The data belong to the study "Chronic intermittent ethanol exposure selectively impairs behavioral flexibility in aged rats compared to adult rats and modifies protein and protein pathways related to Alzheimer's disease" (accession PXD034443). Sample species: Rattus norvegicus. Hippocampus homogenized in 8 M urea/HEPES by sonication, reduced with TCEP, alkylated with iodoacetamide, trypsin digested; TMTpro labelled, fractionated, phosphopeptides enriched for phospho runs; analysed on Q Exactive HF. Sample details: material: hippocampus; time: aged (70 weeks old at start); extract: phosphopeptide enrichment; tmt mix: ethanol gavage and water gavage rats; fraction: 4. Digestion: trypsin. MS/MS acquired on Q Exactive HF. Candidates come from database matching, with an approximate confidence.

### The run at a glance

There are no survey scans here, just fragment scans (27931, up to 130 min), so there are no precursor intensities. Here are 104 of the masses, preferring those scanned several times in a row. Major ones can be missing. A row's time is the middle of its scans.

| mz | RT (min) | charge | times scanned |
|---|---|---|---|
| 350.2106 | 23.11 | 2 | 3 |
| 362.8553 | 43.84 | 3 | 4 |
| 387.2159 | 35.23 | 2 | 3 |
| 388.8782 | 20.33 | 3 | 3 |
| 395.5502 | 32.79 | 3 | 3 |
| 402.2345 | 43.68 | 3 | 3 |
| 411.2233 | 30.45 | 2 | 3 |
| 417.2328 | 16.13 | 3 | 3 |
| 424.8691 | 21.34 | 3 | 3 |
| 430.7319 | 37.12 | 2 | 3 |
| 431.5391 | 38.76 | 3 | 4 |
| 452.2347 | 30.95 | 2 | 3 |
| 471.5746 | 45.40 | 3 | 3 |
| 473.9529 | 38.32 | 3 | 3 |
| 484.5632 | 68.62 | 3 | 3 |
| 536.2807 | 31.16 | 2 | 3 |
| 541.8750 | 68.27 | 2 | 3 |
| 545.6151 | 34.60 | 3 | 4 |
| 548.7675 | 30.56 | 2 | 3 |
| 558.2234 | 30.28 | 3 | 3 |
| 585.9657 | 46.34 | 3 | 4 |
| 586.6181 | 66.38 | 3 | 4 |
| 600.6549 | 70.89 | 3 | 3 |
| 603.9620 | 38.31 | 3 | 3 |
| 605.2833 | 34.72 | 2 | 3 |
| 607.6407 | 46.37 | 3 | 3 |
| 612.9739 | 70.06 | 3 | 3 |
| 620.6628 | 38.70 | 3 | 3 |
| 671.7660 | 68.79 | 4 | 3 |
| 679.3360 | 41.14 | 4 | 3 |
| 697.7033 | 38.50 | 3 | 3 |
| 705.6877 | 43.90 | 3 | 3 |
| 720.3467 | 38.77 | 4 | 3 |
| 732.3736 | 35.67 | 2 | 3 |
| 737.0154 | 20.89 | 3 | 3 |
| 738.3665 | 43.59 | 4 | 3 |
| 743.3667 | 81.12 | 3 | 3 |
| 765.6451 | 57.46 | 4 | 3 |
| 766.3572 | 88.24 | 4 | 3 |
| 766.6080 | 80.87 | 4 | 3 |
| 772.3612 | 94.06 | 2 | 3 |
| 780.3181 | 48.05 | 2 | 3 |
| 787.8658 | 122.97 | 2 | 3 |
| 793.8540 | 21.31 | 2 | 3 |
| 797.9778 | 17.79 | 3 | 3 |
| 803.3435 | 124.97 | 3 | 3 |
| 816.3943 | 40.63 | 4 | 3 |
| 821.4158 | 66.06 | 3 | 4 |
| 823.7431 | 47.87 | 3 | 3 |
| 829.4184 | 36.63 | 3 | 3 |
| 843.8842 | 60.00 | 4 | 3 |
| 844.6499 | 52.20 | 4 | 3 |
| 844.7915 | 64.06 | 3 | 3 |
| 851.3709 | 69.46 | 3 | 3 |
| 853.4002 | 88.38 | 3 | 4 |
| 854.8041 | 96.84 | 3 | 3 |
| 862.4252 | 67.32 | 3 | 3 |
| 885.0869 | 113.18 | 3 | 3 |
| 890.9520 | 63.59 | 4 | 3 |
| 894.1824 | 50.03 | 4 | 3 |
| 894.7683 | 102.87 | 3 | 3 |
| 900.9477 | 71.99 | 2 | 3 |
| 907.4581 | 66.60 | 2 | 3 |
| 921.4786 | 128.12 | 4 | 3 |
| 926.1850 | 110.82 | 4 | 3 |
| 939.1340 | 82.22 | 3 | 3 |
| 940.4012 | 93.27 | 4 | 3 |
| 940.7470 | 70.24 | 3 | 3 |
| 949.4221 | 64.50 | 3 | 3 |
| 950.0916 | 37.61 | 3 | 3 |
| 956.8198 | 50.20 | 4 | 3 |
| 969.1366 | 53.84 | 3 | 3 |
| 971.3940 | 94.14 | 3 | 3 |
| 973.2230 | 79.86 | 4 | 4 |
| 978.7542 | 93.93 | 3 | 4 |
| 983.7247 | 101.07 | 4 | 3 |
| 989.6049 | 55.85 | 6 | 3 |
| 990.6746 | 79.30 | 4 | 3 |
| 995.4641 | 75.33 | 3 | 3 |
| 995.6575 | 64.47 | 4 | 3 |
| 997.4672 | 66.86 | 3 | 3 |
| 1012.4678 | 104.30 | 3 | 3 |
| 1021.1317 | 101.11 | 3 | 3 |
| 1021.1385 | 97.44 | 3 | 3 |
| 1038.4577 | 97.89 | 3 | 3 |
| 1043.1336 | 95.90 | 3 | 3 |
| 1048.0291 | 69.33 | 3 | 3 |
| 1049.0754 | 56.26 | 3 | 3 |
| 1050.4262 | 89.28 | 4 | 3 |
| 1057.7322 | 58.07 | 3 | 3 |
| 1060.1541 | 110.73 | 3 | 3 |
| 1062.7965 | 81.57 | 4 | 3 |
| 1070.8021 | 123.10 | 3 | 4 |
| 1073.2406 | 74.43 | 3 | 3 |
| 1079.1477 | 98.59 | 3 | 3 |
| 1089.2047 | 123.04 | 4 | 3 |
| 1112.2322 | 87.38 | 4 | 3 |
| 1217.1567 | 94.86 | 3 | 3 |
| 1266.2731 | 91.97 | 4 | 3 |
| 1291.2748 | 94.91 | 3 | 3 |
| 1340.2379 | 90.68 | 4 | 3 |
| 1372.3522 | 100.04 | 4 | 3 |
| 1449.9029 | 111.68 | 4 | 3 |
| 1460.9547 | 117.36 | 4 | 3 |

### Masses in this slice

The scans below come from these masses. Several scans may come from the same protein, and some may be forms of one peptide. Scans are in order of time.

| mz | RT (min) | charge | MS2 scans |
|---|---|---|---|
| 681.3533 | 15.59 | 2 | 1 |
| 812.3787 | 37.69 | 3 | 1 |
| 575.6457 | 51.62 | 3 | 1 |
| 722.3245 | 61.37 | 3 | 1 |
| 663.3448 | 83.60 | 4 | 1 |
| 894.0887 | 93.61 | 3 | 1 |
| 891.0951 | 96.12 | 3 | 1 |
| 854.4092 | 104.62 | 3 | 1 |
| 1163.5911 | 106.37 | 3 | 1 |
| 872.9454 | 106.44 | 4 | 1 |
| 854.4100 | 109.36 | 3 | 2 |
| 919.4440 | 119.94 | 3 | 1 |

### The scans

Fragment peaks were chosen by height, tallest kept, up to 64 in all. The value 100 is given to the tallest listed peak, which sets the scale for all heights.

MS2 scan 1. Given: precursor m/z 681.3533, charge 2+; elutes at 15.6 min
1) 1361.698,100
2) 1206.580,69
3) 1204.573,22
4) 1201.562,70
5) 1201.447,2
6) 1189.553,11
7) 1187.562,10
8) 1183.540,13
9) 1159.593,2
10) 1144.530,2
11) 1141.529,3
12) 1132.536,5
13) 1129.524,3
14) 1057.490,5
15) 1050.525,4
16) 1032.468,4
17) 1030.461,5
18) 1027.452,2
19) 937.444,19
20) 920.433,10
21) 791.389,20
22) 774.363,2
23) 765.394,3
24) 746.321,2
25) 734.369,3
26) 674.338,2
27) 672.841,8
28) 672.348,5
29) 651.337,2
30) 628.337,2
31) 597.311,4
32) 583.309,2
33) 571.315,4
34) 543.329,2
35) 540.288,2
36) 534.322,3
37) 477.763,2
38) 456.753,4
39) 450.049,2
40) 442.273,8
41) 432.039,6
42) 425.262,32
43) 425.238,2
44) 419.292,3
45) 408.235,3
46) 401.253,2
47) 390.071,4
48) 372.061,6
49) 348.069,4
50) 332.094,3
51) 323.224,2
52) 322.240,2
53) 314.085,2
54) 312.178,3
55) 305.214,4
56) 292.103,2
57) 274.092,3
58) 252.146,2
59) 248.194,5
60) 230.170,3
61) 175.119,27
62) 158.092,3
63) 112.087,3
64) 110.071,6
Annotation:
y1: 175.119
y2: 312.178
y3: 425.262
y4: 540.288
y5: 597.311
y6: 734.369
y7: 791.389
y8: 920.433
b1: 442.273
b2: 571.315
b3: 628.337
b4: 765.394
b6: 937.444
b7: 1050.525
y1-NH3: 158.092
y3-NH3: 408.235
y7-NH3: 774.363
precursor-H2O^2: 672.348
precursor-NH3^2: 672.841
precursor: 1361.698
imm H: 110.071
imm R-NH3: 112.087
cleaved tag: 305.214
Proposed sequence: [TMTpro]-HEGHGDLHR [almost certain, 99%]
Protein: Zinc transporter SLC39A7 (Slc39a7, Q6MGB4)

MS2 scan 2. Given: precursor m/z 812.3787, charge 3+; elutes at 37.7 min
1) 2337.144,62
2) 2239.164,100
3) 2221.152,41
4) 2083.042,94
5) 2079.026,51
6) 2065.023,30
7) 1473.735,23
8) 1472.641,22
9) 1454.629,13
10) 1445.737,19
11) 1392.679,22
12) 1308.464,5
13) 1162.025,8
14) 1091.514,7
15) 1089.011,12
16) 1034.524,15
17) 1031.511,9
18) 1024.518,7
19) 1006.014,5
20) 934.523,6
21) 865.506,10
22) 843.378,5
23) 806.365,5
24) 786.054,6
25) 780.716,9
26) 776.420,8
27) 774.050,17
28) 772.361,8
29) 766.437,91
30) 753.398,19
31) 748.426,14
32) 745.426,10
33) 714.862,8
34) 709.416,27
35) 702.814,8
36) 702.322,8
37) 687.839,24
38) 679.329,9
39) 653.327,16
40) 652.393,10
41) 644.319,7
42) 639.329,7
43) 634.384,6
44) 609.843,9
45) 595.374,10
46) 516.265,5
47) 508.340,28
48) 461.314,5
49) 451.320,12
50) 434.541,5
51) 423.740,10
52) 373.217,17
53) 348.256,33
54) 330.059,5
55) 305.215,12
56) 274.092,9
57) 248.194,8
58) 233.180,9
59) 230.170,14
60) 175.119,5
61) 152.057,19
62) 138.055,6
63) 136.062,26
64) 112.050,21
Annotation:
y1: 451.320
y2: 508.340
y3: 595.374
y4: 652.393
y5: 709.416
y6: 766.437
y7: 865.506
b1: 461.314
b11^2: 702.322
y4-H2O: 634.384
y6-H2O: 748.426
y8-H3PO4: 934.523
b4-H3PO4: 745.426
b4-H3PO4^2: 373.217
b5-H3PO4^2: 423.740
b11-H3PO4^2: 653.327
b12-H3PO4: 1472.641
b15-H3PO4^2: 843.378
cleaved tag: 305.215
Proposed sequence: [TMTpro]-RTNS[Phospho]TGGSSGNS[Phospho]VGGGSGK[TMTpro] [more likely than not, 75%] or [TMTpro]-RT[Phospho]NSTGGSSGNS[Phospho]VGGGSGK[TMTpro] [less likely, 20%]
Same sequence; the site is what is uncertain.
Protein: ELKS/Rab6-interacting/CAST family member 1 (Erc1, Q811U3)

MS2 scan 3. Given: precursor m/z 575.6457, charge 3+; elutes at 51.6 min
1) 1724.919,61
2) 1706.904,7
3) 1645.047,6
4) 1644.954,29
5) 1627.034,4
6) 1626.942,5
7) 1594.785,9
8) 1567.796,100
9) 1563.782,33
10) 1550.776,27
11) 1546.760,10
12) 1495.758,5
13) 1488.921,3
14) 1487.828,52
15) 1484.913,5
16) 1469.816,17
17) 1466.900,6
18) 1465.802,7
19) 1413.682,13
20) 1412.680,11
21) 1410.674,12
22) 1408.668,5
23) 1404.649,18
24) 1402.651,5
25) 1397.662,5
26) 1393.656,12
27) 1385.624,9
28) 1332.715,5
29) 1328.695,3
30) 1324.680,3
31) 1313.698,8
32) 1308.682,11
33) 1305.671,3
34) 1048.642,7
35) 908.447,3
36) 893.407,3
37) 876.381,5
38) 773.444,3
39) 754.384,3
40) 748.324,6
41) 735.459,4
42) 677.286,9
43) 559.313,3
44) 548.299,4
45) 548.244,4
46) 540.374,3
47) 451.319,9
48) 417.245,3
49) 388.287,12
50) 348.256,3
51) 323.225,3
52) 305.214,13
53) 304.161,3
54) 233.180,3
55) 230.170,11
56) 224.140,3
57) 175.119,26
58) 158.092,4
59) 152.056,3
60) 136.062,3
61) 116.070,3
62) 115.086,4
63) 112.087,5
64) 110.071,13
Annotation:
y1: 175.119
y2: 304.161
y3: 417.245
y6: 1048.642
b1: 548.244
b2: 677.286
b3: 748.324
b4: 876.381
b5: 1308.682
y1-NH3: 158.092
precursor: 1724.919
imm R-NH3: 112.087
cleaved tag: 305.214
Proposed sequence: [TMTpro]-Y[Phospho]EAQK[TMTpro]LER [highly likely, 90%]
Protein: Cytosolic acyl coenzyme A thioester hydrolase (Acot7, Q64559)

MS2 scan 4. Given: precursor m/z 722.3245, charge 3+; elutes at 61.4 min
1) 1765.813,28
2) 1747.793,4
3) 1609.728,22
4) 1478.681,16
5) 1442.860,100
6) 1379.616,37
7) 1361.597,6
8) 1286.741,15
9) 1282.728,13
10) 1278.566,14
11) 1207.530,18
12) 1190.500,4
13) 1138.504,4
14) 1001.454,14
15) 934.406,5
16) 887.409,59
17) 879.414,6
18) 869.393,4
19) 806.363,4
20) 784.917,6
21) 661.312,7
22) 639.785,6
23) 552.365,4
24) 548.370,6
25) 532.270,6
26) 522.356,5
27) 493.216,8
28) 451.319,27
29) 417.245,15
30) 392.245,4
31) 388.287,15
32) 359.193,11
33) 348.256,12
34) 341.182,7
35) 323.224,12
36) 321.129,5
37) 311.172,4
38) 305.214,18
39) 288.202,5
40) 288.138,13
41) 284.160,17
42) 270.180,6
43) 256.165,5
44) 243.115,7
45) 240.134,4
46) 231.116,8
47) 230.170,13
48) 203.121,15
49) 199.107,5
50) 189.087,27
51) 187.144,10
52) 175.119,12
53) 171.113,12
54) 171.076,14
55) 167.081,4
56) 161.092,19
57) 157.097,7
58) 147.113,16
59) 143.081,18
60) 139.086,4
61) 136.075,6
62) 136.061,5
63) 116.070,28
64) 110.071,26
Annotation: none
Proposed sequence: no reliable match

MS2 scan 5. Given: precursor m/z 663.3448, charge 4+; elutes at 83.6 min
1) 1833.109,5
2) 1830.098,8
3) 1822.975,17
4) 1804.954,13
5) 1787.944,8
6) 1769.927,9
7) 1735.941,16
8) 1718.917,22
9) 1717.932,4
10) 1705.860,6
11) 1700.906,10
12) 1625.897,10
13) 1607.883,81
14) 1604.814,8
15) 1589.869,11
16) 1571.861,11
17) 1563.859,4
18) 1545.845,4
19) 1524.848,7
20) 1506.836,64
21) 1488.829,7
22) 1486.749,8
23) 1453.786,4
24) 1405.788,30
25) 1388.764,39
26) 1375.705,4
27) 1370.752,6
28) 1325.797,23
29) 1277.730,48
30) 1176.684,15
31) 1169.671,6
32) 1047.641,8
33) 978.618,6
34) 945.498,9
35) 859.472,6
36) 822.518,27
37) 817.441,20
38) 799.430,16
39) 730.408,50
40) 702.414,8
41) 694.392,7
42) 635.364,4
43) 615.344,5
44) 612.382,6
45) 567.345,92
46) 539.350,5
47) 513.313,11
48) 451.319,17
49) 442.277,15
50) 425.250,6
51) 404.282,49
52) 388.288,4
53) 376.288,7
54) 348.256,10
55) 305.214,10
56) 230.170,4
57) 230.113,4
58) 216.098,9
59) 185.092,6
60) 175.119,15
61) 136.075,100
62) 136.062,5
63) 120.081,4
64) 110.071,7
Annotation:
y1: 175.119
y4: 442.277
y5: 513.313
y6: 612.382
y8: 822.518
y9: 978.618
y12: 1375.705
y14: 1604.814
y15: 1705.860
b1: 404.282
b2: 567.345
b3: 730.408
b4: 817.441
b5: 945.498
y4-NH3: 425.250
y10-H3PO4: 1047.641
y11-H3PO4: 1176.684
y12-H3PO4: 1277.730
y13-H3PO4: 1405.788
y13-NH3: 1486.749
y14-H3PO4: 1506.836
y15-H3PO4: 1607.883
y16-H3PO4: 1735.941
y17-H3PO4: 1822.975
b4-H2O: 799.430
a1: 376.288
a2: 539.350
a3: 702.414
internal SQ: 216.098
internal QT: 230.113
imm Y: 136.075
cleaved tag: 305.214
Proposed sequence: [TMTpro]-VYYSQTTQTES[Phospho]RPLVAPGIR [highly likely, 85%] or [TMTpro]-VYYSQTTQT[Phospho]ESRPLVAPGIR [less likely, 10%]
Same sequence; the site is what is uncertain.
Protein: ATP-sensitive inward rectifier potassium channel 10 (Kcnj10, P49655)

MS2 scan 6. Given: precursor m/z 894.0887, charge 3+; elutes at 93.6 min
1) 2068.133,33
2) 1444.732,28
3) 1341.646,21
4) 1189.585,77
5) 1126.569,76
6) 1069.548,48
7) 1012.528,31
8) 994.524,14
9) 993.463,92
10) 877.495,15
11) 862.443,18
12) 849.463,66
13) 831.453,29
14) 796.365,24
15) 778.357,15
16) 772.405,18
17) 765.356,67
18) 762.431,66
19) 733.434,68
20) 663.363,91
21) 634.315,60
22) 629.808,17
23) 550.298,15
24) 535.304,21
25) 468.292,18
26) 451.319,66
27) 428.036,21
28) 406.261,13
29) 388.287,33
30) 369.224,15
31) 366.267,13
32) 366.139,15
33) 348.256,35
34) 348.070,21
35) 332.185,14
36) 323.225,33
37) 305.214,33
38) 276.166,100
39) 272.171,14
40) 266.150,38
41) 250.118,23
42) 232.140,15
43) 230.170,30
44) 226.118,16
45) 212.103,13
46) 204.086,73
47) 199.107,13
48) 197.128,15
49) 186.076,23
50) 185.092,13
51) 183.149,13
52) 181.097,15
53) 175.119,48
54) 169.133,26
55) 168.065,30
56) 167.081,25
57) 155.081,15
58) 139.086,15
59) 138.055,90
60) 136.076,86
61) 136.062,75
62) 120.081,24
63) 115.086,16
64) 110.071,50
Annotation:
y1: 175.119
y2: 276.166
y6: 634.315
y7: 765.356
y9: 993.463
y11: 1189.585
b1: 406.261
b2: 535.304
b3: 663.363
b4: 762.431
b5: 849.463
b6: 1012.528
b7: 1069.548
b8: 1126.569
y12-H3PO4^2: 629.808
b5-H2O: 831.453
b6-H2O: 994.524
internal GP: 155.081
internal PV-CO: 169.133
internal PT-H2O: 181.097
internal PV: 197.128
internal PT: 199.107
internal GGP: 212.103
imm Y: 136.076
cleaved tag: 305.214
Proposed sequence: [TMTpro]-TEQVSYGGPTS[Phospho]PVVEMGVSDTR [highly likely, 95%]
Protein: a variant or close relative of Synemin (Synm, G3V9G5)

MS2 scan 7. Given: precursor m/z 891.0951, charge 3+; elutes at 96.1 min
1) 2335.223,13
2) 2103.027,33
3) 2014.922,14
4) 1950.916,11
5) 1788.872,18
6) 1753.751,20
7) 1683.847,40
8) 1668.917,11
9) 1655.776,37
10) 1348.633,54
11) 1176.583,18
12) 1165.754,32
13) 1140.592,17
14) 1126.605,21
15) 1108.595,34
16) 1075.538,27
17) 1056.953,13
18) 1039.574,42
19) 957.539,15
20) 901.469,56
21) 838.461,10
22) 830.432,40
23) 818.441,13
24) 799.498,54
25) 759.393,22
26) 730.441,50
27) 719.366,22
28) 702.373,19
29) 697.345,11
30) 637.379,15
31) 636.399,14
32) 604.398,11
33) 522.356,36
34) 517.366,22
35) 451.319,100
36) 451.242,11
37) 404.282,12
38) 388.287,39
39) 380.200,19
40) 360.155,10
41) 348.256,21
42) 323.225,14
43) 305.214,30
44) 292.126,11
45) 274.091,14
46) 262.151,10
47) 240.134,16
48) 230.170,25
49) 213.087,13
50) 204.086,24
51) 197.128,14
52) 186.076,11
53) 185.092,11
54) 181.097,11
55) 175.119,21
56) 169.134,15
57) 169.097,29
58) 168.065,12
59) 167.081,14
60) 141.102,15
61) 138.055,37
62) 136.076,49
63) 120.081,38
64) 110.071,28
Annotation:
y1: 175.119
y2: 262.151
y6: 719.366
y7: 818.441
y10: 1075.538
y11: 1176.583
y13: 1348.633
b1: 404.282
b2: 517.366
b3: 604.398
b5-H3PO4: 730.441
b8-H3PO4: 1039.574
b9-H3PO4: 1126.605
cleaved tag: 305.214
Proposed sequence: [TMTpro]-VISGS[Phospho]PPDSVGDTGAEVTENISR [almost certain, 98%]
Protein: Synemin (Synm, G3V9G5)

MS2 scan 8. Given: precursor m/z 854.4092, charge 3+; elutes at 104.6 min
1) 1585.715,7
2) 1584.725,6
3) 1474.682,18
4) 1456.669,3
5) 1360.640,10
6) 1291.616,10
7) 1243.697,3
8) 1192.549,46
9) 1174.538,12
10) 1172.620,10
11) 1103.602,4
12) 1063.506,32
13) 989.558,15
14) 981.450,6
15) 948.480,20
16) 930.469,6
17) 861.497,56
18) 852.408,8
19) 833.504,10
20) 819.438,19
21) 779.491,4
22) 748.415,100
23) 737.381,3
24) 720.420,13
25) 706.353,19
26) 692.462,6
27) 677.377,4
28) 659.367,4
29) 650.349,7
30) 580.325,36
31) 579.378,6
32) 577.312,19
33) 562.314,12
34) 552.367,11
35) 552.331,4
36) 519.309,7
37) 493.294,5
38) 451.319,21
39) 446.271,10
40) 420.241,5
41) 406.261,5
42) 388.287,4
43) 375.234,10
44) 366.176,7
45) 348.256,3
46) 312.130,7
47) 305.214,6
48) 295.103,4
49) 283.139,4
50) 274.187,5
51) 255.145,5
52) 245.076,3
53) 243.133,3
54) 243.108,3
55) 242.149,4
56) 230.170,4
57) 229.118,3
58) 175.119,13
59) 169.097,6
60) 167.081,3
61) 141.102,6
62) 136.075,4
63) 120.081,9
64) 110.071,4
Annotation:
y1: 175.119
y2: 274.187
y3: 375.234
y4: 446.271
y5: 577.312
y6: 706.353
y7: 819.438
y8: 948.480
y9: 1063.506
y10: 1192.549
y11: 1291.616
b1: 406.261
b2: 493.294
b3: 580.325
b4: 677.377
b5: 748.415
b6: 861.497
b7: 989.558
b8: 1103.602
y8-H2O: 930.469
y10-H2O: 1174.538
y12-H3PO4: 1360.640
y13-H3PO4: 1474.682
b3-H2O: 562.314
b4-H2O: 659.367
b9-H3PO4: 1172.620
a3: 552.331
a5: 720.420
a6: 833.504
internal PA-CO: 141.102
internal PA: 169.097
internal VE: 229.118
internal IQ: 242.149
internal QN: 243.108
internal EL: 243.133
internal ED: 245.076
cleaved tag: 305.214
Proposed sequence: [TMTpro]-TSSPAIQNS[Phospho]VEDELEMATVR [highly likely, 90%] or [TMTpro]-TSSPAIQS[Phospho]NVEDELEMATVR [less likely, 5%]
The fragments do not clearly separate these candidates.
Protein: Kv channel-interacting protein 4 (Kcnip4, Q99MG9)

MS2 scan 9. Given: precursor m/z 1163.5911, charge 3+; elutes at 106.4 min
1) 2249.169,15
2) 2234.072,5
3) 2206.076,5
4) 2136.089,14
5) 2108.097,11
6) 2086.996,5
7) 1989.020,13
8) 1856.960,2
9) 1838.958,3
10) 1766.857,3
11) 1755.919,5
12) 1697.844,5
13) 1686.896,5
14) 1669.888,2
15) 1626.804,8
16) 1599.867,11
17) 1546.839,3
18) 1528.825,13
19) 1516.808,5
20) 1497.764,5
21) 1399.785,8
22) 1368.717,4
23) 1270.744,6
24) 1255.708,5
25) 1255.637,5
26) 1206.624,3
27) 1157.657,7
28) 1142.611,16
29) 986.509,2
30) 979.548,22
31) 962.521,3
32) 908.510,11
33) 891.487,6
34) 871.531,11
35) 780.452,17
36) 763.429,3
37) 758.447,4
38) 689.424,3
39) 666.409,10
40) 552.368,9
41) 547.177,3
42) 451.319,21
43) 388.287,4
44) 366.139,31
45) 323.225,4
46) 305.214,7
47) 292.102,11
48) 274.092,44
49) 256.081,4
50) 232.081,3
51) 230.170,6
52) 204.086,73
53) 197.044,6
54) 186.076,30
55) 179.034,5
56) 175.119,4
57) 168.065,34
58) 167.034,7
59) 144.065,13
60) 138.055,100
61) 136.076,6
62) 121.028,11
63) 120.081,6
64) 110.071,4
Annotation:
y1: 451.319
y2: 552.368
y3: 666.409
y4: 780.452
y5: 908.510
y6: 979.548
y7: 1142.611
y11: 1516.808
b3: 689.424
b8: 1255.637
b9: 1368.717
b10: 1497.764
b11: 1626.804
b12: 1697.844
b17: 2086.996
b18: 2234.072
y4-NH3: 763.429
y5-NH3: 891.487
y6-NH3: 962.521
b4-H3PO4: 758.447
b5-H3PO4: 871.531
b8-H3PO4: 1157.657
b9-H3PO4: 1270.744
b10-H3PO4: 1399.785
b11-H3PO4: 1528.825
b12-H3PO4: 1599.867
b13-H3PO4: 1686.896
b13-H2O: 1766.857
b17-H3PO4: 1989.020
b18-H3PO4: 2136.089
b19-H3PO4: 2249.169
b20-H3PO4^2: 1206.624
a18: 2206.076
imm F: 120.081
imm Y: 136.076
cleaved tag: 305.214
Proposed sequence: [TMTpro]-RVES[Phospho]ISAQLEEASSTGGFLYAQNNTK[TMTpro] [about even, 60%] or [TMTpro]-RVESIS[Phospho]AQLEEASSTGGFLYAQNNTK[TMTpro] [about even, 40%]
Same sequence; the site is what is uncertain.
Protein: Kv channel-interacting protein 4 (Kcnip4, Q99MG9)

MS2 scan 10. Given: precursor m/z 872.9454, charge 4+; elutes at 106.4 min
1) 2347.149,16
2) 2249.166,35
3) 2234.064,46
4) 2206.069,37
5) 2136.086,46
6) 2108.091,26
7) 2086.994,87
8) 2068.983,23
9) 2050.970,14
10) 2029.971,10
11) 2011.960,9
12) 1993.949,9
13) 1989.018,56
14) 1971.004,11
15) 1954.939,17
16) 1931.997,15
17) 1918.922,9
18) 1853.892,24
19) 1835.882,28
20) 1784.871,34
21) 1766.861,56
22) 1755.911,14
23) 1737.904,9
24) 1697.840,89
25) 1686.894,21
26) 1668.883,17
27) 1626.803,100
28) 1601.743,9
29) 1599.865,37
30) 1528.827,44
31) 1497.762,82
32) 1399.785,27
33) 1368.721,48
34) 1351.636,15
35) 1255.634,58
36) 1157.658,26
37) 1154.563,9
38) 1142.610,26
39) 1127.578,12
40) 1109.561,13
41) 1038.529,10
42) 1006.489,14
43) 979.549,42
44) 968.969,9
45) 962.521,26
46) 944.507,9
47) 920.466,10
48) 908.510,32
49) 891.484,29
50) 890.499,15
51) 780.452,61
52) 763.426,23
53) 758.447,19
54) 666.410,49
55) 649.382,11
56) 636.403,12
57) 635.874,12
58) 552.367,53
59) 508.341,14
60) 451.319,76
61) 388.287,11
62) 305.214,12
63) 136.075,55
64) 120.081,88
Annotation:
y1: 451.319
y2: 552.367
y3: 666.410
y4: 780.452
y5: 908.510
y6: 979.549
y7: 1142.610
b7: 1127.578
b8: 1255.634
b9: 1368.721
b10: 1497.762
b11: 1626.803
b12: 1697.840
b13: 1784.871
b16: 2029.971
b17: 2086.994
b18: 2234.064
b19: 2347.149
y3-NH3: 649.382
y4-NH3: 763.426
y5-H2O: 890.499
y5-NH3: 891.484
y6-NH3: 962.521
b4-H3PO4: 758.447
b6-H2O: 1038.529
b7-H2O: 1109.561
b8-H3PO4: 1157.658
b9-H3PO4^2: 635.874
b10-H3PO4: 1399.785
b11-H3PO4: 1528.827
b12-H3PO4: 1599.865
b13-H3PO4: 1686.894
b13-H2O: 1766.861
b14-H2O: 1853.892
b15-H2O: 1954.939
b16-H3PO4: 1931.997
b16-H2O: 2011.960
b16-H2O^2: 1006.489
b17-H3PO4: 1989.018
b17-H2O: 2068.983
b18-H3PO4: 2136.086
b19-H3PO4: 2249.166
a18: 2206.069
imm F: 120.081
imm Y: 136.075
cleaved tag: 305.214
Proposed sequence: [TMTpro]-RVES[Phospho]ISAQLEEASSTGGFLYAQNNTK[TMTpro] [more likely than not, 80%] or [TMTpro]-RVESIS[Phospho]AQLEEASSTGGFLYAQNNTK[TMTpro] [less likely, 20%]
Same sequence; the site is what is uncertain.
Protein: Kv channel-interacting protein 4 (Kcnip4, Q99MG9)

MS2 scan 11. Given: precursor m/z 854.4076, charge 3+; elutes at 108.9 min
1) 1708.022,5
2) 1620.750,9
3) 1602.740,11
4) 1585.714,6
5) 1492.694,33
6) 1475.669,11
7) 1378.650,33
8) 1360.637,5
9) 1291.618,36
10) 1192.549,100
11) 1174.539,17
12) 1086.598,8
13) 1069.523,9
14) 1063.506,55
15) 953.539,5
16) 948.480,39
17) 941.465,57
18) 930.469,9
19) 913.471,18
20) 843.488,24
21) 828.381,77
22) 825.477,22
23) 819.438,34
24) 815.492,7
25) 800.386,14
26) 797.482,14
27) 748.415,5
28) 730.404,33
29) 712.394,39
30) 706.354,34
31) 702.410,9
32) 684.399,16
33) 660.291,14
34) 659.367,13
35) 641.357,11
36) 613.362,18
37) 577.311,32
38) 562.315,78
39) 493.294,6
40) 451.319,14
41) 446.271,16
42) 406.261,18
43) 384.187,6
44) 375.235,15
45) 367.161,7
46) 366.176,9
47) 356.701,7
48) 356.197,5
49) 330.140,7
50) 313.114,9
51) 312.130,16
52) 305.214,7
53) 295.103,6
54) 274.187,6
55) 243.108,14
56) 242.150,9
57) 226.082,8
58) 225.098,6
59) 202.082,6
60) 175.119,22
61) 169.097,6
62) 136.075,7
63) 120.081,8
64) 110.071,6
The same precursor as scan 8, but 4 min later. A modification may sit on another residue here, which would move the fragments between the two sites. Recurring here: that scan's y4, y5, y6, y7, y8, y9, y10 and y11.
Annotation:
y1: 175.119
y2: 274.187
y3: 375.235
y4: 446.271
y5: 577.311
y6: 706.354
y7: 819.438
y8: 948.480
y9: 1063.506
y10: 1192.549
y11: 1291.618
y12: 1378.650
y13: 1492.694
y14: 1620.750
b1: 406.261
b2: 493.294
b3: 660.291
b5: 828.381
b6: 941.465
b7: 1069.523
y8-H2O: 930.469
y10-H2O: 1174.539
y12-H2O: 1360.637
y13-NH3: 1475.669
y14-H2O: 1602.740
b3-H3PO4: 562.315
b4-H3PO4: 659.367
b5-H3PO4: 730.404
b6-H3PO4: 843.488
a5: 800.386
a6: 913.471
internal PA: 169.097
internal NS: 202.082
internal IQ: 242.150
internal QN: 243.108
internal QNS-H2O: 312.130
internal QNS: 330.140
cleaved tag: 305.214
Proposed sequence: [TMTpro]-TSS[Phospho]PAIQNSVEDELEMATVR [more likely than not, 65%] or [TMTpro]-TSS[Phospho]PAIQSNVEDELEMATVR [less likely, 35%]
The fragments do not clearly separate these candidates.
Protein: Kv channel-interacting protein 4 (Kcnip4, Q99MG9), if the peptide is right

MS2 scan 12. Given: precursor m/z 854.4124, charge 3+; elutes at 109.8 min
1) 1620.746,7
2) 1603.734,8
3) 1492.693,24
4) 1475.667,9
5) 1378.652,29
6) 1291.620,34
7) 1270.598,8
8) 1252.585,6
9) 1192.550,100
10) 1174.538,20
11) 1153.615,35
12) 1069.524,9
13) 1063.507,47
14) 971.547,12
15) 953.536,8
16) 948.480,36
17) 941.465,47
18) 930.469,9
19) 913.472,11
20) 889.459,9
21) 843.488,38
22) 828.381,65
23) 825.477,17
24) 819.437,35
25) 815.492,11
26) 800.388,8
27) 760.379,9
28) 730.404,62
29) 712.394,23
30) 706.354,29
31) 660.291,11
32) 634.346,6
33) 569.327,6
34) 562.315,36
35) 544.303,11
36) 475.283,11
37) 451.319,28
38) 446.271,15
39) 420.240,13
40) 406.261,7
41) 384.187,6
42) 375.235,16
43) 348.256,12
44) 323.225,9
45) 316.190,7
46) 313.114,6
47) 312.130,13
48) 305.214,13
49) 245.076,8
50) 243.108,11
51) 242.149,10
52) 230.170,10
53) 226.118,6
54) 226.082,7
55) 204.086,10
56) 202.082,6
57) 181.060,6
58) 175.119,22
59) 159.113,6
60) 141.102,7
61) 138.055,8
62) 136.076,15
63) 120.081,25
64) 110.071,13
Annotation:
y1: 175.119
y3: 375.235
y4: 446.271
y6: 706.354
y7: 819.437
y8: 948.480
y9: 1063.507
y10: 1192.550
y11: 1291.620
y12: 1378.652
y13: 1492.693
y14: 1620.746
b1: 406.261
b3: 660.291
b5: 828.381
b6: 941.465
b7: 1069.524
b9: 1270.598
y8-H2O: 930.469
y10-H2O: 1174.538
y13-NH3: 1475.667
y14-NH3: 1603.734
b2-H2O: 475.283
b3-H3PO4: 562.315
b5-H3PO4: 730.404
b6-H3PO4: 843.488
b7-H3PO4: 971.547
b9-H2O: 1252.585
a5: 800.388
a6: 913.472
internal NS: 202.082
internal IQ: 242.149
internal QN: 243.108
internal ED: 245.076
cleaved tag: 305.214
Proposed sequence: [TMTpro]-TSS[Phospho]PAIQNSVEDELEMATVR [about even, 45%] or [TMTpro]-TS[Phospho]SPAIQNSVEDELEMATVR [less likely, 30%] or [TMTpro]-TS[Phospho]SPAIQSNVEDELEMATVR [less likely, 20%]
Protein: Kv channel-interacting protein 4 (Kcnip4, Q99MG9), if the peptide is right

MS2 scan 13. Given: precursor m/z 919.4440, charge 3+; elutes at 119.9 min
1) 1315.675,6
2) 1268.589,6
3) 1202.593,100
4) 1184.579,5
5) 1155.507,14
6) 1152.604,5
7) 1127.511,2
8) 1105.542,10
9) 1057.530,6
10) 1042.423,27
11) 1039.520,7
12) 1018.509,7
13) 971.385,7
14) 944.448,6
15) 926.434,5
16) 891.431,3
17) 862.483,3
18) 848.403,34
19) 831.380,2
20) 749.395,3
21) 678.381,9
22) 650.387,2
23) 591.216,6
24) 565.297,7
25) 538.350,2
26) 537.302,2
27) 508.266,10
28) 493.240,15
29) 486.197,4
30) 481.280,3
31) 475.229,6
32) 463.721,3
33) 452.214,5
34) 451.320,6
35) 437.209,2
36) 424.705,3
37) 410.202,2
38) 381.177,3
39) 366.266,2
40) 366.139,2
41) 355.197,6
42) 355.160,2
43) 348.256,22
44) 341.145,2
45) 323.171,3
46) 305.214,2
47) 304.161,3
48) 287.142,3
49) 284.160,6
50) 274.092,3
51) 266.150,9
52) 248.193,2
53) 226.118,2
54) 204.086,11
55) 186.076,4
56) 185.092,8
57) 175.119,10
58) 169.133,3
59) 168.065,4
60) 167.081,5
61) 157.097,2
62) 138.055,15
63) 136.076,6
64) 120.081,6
Annotation:
y1: 175.119
y3: 508.266
y6: 848.403
y6^2: 424.705
y8: 1018.509
y9: 1105.542
y10: 1202.593
y11: 1315.675
b2: 287.142
y6-NH3: 831.380
y10-H2O: 1184.579
internal PS-CO: 157.097
internal PS-H2O: 167.081
internal PS: 185.092
internal PQ: 226.118
internal PPA: 266.150
internal PSV: 284.160
internal PPAG: 323.171
internal PQD: 341.145
internal PGEA: 355.160
internal PSVA: 355.197
internal PPGE: 381.177
internal PPAGS: 410.202
internal PPGEA: 452.214
internal PPGEAL: 565.297
internal PPAGST[Phospho]: 591.216
imm F: 120.081
Proposed sequence: [Acetyl]-MIPPAGST[Phospho]PPGEALIPSVAPQDFWR [more likely than not, 65%] or [Acetyl]-MIPPAGS[Phospho]TPPGEALIPSVAPQDFWR [less likely, 20%]
Same sequence; the site is what is uncertain.
Protein: Proton-associated sugar transporter A (Slc45a1, Q8K4S3)

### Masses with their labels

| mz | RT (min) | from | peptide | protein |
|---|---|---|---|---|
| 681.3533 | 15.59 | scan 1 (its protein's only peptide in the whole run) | [TMTpro]-HEGHGDLHR | Slc39a7 (rests on one peptide) |
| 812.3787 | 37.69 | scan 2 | [TMTpro]-RTNS[Phospho]TGGSSGNS[Phospho]VGGGSGK[TMTpro] (site uncertain) | Erc1 |
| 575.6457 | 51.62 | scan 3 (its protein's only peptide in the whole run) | [TMTpro]-Y[Phospho]EAQK[TMTpro]LER | Acot7 (rests on one peptide) |
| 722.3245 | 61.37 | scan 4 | not assigned | - |
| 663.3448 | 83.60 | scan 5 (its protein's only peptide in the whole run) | [TMTpro]-VYYSQTTQTES[Phospho]RPLVAPGIR (site uncertain) | Kcnj10 (rests on one peptide) |
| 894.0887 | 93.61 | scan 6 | [TMTpro]-TEQVSYGGPTS[Phospho]PVVEMGVSDTR | a variant or close relative of Synm |
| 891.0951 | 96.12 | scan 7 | [TMTpro]-VISGS[Phospho]PPDSVGDTGAEVTENISR | Synm |
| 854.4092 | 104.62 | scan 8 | [TMTpro]-TSSPAIQNS[Phospho]VEDELEMATVR | Kcnip4 |
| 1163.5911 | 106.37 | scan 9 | [TMTpro]-RVES[Phospho]ISAQLEEASSTGGFLYAQNNTK[TMTpro] (site uncertain) | Kcnip4 |
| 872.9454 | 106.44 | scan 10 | [TMTpro]-RVES[Phospho]ISAQLEEASSTGGFLYAQNNTK[TMTpro] (site uncertain) | Kcnip4 |
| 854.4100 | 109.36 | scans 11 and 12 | [TMTpro]-TSS[Phospho]PAIQNSVEDELEMATVR (uncertain) | Kcnip4, if the peptide is right |
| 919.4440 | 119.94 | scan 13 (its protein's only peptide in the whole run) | [Acetyl]-MIPPAGST[Phospho]PPGEALIPSVAPQDFWR (site uncertain) | Slc45a1 (rests on one peptide) |

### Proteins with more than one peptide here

- Scans 6 and 7: 2 peptides of Synemin (Synm, G3V9G5) or of its close relatives.
- Scans 8, 9 and 10: 2 peptides of Kv channel-interacting protein 4 (Kcnip4, Q99MG9). These scans cover residues 5-30 and 48-67 of its 250 residues. Scans 11 and 12 may belong here too.